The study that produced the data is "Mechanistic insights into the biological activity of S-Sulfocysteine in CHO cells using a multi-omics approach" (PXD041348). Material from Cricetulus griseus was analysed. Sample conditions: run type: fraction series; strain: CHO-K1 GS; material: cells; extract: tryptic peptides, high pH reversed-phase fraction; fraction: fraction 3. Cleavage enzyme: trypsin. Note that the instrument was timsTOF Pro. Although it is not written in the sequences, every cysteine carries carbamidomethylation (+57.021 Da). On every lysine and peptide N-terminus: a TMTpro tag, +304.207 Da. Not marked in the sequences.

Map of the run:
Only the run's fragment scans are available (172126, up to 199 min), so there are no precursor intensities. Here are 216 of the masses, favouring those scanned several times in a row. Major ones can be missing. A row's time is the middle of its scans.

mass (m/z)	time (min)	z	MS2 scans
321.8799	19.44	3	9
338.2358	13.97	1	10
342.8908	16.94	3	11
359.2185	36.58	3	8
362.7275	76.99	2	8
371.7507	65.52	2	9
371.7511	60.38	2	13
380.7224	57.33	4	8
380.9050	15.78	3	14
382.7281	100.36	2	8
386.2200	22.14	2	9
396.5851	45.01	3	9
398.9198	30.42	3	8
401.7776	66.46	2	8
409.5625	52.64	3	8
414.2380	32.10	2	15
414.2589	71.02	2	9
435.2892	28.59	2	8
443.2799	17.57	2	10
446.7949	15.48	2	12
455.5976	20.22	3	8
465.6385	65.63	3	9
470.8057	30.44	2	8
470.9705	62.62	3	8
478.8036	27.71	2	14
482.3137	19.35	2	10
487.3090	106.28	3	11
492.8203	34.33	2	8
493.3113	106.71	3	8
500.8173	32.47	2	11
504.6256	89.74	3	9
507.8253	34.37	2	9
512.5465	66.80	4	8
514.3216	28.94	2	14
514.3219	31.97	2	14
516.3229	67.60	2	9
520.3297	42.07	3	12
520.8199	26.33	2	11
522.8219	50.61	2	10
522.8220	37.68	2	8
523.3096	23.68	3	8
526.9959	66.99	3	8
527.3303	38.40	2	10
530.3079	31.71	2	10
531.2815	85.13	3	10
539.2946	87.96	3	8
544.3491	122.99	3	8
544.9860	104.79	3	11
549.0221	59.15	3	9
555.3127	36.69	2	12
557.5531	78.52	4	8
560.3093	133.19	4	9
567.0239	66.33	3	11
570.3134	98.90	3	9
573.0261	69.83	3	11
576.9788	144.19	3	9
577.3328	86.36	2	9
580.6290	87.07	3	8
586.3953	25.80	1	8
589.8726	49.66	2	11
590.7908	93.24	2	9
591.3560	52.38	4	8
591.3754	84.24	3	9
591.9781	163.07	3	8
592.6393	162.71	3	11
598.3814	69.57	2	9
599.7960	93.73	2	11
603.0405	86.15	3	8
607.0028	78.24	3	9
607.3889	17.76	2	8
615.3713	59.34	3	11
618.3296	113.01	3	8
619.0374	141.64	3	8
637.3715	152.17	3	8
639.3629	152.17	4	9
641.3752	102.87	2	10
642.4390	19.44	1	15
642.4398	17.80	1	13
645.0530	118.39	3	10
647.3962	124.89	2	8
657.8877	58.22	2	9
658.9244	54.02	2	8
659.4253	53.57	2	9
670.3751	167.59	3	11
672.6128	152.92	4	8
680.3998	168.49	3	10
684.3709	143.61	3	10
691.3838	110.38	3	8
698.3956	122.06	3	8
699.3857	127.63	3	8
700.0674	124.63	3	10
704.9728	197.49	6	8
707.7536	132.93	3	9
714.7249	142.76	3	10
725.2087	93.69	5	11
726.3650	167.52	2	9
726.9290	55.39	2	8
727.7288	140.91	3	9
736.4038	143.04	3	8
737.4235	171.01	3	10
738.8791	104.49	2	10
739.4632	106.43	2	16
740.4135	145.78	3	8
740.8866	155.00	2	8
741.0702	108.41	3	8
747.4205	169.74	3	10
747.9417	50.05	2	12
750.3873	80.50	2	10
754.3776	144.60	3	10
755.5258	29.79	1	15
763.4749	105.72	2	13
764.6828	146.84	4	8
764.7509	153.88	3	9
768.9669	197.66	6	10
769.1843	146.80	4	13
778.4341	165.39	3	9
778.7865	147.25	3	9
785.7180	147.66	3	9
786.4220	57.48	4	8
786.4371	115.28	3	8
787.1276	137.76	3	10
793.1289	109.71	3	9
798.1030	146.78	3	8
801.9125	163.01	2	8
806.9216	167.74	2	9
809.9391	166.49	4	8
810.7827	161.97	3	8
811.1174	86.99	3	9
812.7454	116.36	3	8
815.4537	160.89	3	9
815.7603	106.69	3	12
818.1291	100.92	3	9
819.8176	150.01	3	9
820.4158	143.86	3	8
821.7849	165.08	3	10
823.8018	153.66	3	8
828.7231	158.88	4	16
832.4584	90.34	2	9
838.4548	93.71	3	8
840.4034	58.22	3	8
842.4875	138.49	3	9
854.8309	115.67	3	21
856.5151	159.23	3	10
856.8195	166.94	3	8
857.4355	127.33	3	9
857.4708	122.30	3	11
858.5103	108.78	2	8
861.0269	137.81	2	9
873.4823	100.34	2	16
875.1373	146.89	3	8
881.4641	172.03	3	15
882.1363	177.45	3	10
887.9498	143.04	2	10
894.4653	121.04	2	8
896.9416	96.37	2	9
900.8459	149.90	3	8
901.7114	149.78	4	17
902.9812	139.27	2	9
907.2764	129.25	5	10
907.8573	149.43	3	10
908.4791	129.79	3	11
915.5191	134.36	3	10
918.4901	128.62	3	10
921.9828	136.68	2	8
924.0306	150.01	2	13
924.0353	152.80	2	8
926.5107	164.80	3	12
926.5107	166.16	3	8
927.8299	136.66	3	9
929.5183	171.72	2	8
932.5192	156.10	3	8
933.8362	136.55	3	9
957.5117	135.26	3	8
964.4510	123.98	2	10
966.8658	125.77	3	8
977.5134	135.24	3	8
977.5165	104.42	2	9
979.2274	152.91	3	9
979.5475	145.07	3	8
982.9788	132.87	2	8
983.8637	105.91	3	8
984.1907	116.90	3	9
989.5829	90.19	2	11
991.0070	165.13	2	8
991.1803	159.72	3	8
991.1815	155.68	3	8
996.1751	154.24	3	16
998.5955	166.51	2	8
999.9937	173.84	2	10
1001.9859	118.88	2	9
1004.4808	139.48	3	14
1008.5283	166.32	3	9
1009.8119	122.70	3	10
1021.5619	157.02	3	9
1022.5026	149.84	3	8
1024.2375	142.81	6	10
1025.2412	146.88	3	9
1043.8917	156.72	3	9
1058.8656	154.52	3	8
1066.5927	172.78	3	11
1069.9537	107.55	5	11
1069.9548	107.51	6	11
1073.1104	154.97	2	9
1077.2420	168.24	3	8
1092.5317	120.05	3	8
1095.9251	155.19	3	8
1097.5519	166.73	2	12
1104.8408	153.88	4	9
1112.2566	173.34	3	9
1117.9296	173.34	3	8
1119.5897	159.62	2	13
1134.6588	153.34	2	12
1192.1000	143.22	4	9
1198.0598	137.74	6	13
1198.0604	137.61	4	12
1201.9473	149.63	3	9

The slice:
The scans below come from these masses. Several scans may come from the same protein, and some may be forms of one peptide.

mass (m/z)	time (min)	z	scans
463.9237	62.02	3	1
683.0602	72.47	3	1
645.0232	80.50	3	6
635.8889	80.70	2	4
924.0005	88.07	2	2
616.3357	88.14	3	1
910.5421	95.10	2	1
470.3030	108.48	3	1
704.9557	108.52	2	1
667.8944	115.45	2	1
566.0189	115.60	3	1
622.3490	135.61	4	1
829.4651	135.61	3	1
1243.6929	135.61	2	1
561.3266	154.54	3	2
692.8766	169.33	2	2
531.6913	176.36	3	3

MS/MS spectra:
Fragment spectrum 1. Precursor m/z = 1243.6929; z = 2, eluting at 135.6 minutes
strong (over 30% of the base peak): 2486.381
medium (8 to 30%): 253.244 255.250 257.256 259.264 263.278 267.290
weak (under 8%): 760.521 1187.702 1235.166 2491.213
Best match: FYLQDQSLPQSDPVLK (prob. 60%)
Peak annotations: 760.521 -> y4 | 1187.702 -> y8 | 1235.166 -> precursor-NH3++ | 2486.381 -> precursor

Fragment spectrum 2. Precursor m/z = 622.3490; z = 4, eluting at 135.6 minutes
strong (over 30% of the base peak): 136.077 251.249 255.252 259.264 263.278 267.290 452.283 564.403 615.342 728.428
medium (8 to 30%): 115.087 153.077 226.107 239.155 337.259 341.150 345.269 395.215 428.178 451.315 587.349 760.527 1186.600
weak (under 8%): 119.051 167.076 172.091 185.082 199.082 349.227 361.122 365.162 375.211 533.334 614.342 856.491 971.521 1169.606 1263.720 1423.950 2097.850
Best match: FYLQDQSLPQSDPVLK (prob. 99%)
Peak annotations: 451.315 -> y1 | 564.403 -> y2 | 760.527 -> y4 | 452.283 -> b1 | 615.342 -> b2 | 728.428 -> b3 | 856.491 -> b4 | 971.521 -> b5 | 1186.600 -> b7 | 587.349 -> a2 | 428.178 -> int(PQSD) | 136.077 -> Imm-Y

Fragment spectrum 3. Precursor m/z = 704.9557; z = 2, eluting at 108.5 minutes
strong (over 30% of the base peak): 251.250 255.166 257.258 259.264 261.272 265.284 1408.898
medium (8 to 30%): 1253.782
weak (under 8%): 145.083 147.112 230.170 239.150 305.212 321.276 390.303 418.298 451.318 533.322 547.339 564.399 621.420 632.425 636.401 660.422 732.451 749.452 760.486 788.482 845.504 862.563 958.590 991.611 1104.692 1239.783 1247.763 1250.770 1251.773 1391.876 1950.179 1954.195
Best match: LELQGIK (prob. 90%)
Peak annotations: 451.318 -> y1 | 564.399 -> y2 | 621.420 -> y3 | 862.563 -> y5 | 991.611 -> y6 | 418.298 -> b1 | 547.339 -> b2 | 660.422 -> b3 | 788.482 -> b4 | 845.504 -> b5 | 958.590 -> b6 | 732.451 -> y4-NH3 | 390.303 -> a1 | 632.425 -> a3 | 760.486 -> a4 | 1408.898 -> precursor | 305.212 -> cleaved tag

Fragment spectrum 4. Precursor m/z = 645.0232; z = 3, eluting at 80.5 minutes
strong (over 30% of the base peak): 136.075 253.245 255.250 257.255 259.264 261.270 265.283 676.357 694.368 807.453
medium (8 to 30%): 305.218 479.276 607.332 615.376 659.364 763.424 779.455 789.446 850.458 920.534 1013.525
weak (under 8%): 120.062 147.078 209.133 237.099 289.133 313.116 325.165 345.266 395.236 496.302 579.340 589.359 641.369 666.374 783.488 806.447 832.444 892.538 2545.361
Best match: no reliable match

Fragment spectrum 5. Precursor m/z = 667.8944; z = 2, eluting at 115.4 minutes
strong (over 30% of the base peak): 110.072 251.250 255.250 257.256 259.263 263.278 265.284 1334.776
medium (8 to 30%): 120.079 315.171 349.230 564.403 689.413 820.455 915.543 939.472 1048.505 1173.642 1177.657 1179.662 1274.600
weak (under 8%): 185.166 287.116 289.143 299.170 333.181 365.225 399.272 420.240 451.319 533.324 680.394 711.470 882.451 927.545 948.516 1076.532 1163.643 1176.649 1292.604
Best match: DVLGMQVLR (prob. 90%)
Peak annotations: 915.543 -> y8 | 420.240 -> b1 | 689.413 -> b4 | 820.455 -> b5 | 948.516 -> b6 | 315.171 -> y5-NH3++ | 1334.776 -> precursor
Another precursor seems to contribute: DLFSDGHSEFLK (3+), giving 451.319 -> y1 | 533.324 -> b2 | 564.403 -> y2 | 680.394 -> b3 | 711.470 -> y3 | 882.451 -> b5 | 927.545 -> y5 | 939.472 -> b6 | 1076.532 -> b7 | 1292.604 -> b9

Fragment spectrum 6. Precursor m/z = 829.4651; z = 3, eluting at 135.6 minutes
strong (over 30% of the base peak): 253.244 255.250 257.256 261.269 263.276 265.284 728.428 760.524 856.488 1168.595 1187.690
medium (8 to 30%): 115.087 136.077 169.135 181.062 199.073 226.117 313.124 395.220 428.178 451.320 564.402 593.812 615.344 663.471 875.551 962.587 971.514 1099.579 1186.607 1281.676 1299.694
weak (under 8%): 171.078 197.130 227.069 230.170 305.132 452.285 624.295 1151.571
Same neutral mass as scan 2, at another charge and at about the same time. Recurring here: that scan's b2, b3, b4, b5, b7, y1, y2 and y4.
Best match: FYLQDQSLPQSDPVLK (prob. 99%)
Peak annotations: 451.320 -> y1 | 564.402 -> y2 | 663.471 -> y3 | 760.524 -> y4 | 875.551 -> y5 | 962.587 -> y6 | 1187.690 -> y8 | 452.285 -> b1 | 615.344 -> b2 | 728.428 -> b3 | 856.488 -> b4 | 971.514 -> b5 | 1099.579 -> b6 | 1186.607 -> b7 | 1299.694 -> b8 | 1168.595 -> b7-H2O | 1281.676 -> b8-H2O | 169.135 -> int(PV-CO) | 197.130 -> int(PV) | 226.117 -> int(PQ) | 428.178 -> int(PQSD) | 624.295 -> int(PQSDPV) | 136.077 -> Imm-Y

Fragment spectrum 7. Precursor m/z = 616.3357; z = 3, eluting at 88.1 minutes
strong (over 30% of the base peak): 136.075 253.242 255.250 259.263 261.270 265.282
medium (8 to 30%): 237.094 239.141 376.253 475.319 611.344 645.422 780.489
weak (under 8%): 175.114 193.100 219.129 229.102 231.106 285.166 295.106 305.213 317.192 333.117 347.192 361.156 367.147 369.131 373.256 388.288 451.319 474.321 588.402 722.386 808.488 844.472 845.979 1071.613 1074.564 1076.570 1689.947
Best match: AVLGYADNQCK (prob. 99%)
Peak annotations: 451.319 -> y1 | 611.344 -> y2 | 376.253 -> b1 | 475.319 -> b2 | 588.402 -> b3 | 645.422 -> b4 | 808.488 -> b5 | 722.386 -> y3-NH3 | 780.489 -> a5 | 136.075 -> Imm-Y | 305.213 -> cleaved tag

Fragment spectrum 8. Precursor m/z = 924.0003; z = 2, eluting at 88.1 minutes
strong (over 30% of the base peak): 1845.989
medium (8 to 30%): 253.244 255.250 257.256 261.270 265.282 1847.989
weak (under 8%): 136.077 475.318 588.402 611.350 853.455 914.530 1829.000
The same neutral mass as scan 7, at another charge and at about the same time. Shared peaks include that scan's b2, b3 and y2.
Best match: AVLGYADNQCK (prob. 90%)
Peak annotations: 611.350 -> y2 | 853.455 -> y4 | 475.318 -> b2 | 588.402 -> b3 | 136.077 -> Imm-Y

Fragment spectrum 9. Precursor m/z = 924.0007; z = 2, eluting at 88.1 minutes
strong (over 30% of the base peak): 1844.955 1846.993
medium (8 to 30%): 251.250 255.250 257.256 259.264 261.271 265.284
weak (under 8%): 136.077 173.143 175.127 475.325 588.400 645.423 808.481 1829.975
The same neutral mass as scan 7, in a different charge state and at about the same time. The peaks in common include scan 7's b2, b3, b4 and b5.
Best match: AVLGYADNQCK (prob. 90%)
Peak annotations: 475.325 -> b2 | 588.400 -> b3 | 645.423 -> b4 | 808.481 -> b5 | 1846.993 -> precursor | 136.077 -> Imm-Y

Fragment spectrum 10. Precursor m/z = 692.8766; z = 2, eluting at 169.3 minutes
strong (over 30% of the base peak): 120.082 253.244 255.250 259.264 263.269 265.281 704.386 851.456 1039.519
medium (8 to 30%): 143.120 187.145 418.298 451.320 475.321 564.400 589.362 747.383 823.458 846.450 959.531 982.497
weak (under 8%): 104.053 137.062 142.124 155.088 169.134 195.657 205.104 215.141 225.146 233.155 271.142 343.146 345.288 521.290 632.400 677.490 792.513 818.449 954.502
Best match: LGNDFMGITL (prob. 99%)
Peak annotations: 418.298 -> b1 | 475.321 -> b2 | 589.362 -> b3 | 704.386 -> b4 | 851.456 -> b5 | 982.497 -> b6 | 1039.519 -> b7 | 215.141 -> y2-H2O | 823.458 -> a5 | 954.502 -> a6 | 104.053 -> Imm-M | 120.082 -> Imm-F

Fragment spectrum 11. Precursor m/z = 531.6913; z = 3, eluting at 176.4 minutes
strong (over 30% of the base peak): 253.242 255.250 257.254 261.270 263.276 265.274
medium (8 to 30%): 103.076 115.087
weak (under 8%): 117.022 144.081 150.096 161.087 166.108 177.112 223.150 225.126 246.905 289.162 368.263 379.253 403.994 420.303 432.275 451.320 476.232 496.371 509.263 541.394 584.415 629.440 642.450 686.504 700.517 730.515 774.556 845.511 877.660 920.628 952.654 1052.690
Best match: no reliable match

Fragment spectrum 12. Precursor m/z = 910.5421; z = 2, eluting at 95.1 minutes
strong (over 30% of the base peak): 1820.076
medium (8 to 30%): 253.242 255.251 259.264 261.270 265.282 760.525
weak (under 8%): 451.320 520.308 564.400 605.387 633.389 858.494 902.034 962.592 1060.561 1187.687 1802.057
Against scan 2, the neutral mass is about 666.30 Da lighter. Shared peaks include that scan's y1, y2 and y4. Shifted by that mass: that scan's b7 to 520.308 (b2 here).
Best match: QSLPQSDPVLK (prob. 90%)
Peak annotations: 451.320 -> y1 | 564.400 -> y2 | 760.525 -> y4 | 962.592 -> y6 | 1187.687 -> y8 | 520.308 -> b2 | 633.389 -> b3 | 858.494 -> b5 | 1060.561 -> b7 | 605.387 -> a3 | 902.034 -> precursor-NH3++ | 1820.076 -> precursor

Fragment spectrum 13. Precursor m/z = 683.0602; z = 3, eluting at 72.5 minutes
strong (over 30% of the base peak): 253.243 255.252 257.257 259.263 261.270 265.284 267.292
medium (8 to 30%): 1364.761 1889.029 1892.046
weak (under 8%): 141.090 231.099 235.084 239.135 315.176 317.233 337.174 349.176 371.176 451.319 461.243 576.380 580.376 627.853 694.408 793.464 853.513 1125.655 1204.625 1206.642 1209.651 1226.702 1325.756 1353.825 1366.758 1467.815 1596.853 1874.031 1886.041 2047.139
Best match: KAMADEVNEK (prob. 80%)
Peak annotations: 451.319 -> y1 | 694.408 -> y3 | 1125.655 -> b5 | 627.853 -> b6++ | 1467.815 -> b8 | 1596.853 -> b9

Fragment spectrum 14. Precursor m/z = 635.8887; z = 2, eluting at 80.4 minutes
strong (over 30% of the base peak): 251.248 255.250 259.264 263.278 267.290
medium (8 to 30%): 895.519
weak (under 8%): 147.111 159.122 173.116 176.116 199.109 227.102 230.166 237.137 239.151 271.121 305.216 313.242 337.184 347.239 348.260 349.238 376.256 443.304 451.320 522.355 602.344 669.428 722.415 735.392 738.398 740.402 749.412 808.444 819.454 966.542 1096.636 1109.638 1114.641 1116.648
Best match: no peptide assigned

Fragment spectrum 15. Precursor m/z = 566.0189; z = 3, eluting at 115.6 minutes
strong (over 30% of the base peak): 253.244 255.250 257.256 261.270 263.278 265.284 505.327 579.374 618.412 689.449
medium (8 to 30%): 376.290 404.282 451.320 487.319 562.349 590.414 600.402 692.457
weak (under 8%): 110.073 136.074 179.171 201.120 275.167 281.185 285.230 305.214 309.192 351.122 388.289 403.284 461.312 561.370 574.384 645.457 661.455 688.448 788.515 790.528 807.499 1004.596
Best match: VTLAVTDIQK (prob. 99%)
Peak annotations: 451.320 -> y1 | 579.374 -> y2 | 692.457 -> y3 | 807.499 -> y4 | 404.282 -> b1 | 505.327 -> b2 | 618.412 -> b3 | 689.449 -> b4 | 788.515 -> b5 | 1004.596 -> b7 | 561.370 -> y2-H2O | 562.349 -> y2-NH3 | 487.319 -> b2-H2O | 600.402 -> b3-H2O | 376.290 -> a1 | 590.414 -> a3 | 661.455 -> a4 | 305.214 -> cleaved tag

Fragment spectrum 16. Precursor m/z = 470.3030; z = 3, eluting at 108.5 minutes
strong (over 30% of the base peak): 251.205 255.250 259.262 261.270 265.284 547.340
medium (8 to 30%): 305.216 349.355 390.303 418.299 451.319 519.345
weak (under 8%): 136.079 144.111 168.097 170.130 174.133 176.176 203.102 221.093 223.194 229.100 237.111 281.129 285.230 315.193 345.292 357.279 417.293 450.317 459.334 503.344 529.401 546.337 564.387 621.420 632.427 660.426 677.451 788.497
The same neutral mass as scan 3, in a different charge state and at about the same time. Recurring here: scan 3's b1, b2, b3, y1 and y3.
Best match: LELQGIK (prob. 95%)
Peak annotations: 451.319 -> y1 | 621.420 -> y3 | 418.299 -> b1 | 547.340 -> b2 | 660.426 -> b3 | 390.303 -> a1 | 519.345 -> a2 | 632.427 -> a3 | 305.216 -> cleaved tag

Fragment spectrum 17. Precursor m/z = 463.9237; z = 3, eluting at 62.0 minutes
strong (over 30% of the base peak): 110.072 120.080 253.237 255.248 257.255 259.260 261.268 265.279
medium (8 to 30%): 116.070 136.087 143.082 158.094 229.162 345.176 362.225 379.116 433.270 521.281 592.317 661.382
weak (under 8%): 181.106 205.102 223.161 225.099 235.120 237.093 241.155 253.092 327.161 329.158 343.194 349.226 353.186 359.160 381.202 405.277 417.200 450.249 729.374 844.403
Best match: GAIDHAAAFGR (prob. 99%)
Peak annotations: 450.249 -> y4 | 521.281 -> y5 | 592.317 -> y6 | 729.374 -> y7 | 844.403 -> y8 | 433.270 -> b2 | 661.382 -> b4 | 158.094 -> y1-NH3 | 405.277 -> a2 | 143.082 -> int(AA) | 225.099 -> int(DH-CO) | 253.092 -> int(DH) | 110.072 -> Imm-H | 120.080 -> Imm-F

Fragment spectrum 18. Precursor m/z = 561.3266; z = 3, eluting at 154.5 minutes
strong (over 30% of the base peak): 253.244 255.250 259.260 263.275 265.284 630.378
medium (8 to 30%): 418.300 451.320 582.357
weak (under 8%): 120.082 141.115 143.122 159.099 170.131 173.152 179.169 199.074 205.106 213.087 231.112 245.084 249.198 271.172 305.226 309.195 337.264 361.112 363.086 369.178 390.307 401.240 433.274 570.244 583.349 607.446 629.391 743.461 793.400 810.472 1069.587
Best match: LPDLEDLMK (prob. 99%)
Peak annotations: 451.320 -> y1 | 582.357 -> y2 | 810.472 -> y4 | 418.300 -> b1 | 630.378 -> b3 | 743.461 -> b4 | 390.307 -> a1 | 570.244 -> int(PDLED)

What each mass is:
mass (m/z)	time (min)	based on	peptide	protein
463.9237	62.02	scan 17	GAIDHAAAFGR	Glod4
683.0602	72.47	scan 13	KAMADEVNEK (uncertain)	Cav1, if the peptide is right
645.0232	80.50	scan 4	no label	-
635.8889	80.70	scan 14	no label	-
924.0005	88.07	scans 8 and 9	AVLGYADNQCK	Glod4
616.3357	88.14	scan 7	AVLGYADNQCK	Glod4
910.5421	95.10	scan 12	QSLPQSDPVLK	Glod4
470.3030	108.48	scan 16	LELQGIK	Glod4
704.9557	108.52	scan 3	LELQGIK	Glod4
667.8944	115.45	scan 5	DVLGMQVLR	Glod4
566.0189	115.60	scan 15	VTLAVTDIQK	Glod4
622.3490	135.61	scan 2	FYLQDQSLPQSDPVLK	Glod4
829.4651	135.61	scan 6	FYLQDQSLPQSDPVLK	Glod4
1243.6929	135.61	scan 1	FYLQDQSLPQSDPVLK (uncertain)	Glod4, if the peptide is right
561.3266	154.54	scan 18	LPDLEDLMK	Glod4
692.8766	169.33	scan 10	LGNDFMGITL	Glod4
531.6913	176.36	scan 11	no label	-

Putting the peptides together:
- Scans 2, 3, 5, 6, 7, 8, 9, 10, 12, 15, 16, 17 and 18: 9 peptides of Glyoxalase domain-containing protein 4 (Glod4, G3HTG9). These scans cover residues 25-33, 82-91, 125-150, 173-201 and 211-219 of its 298 residues. Scan 1 may belong here too.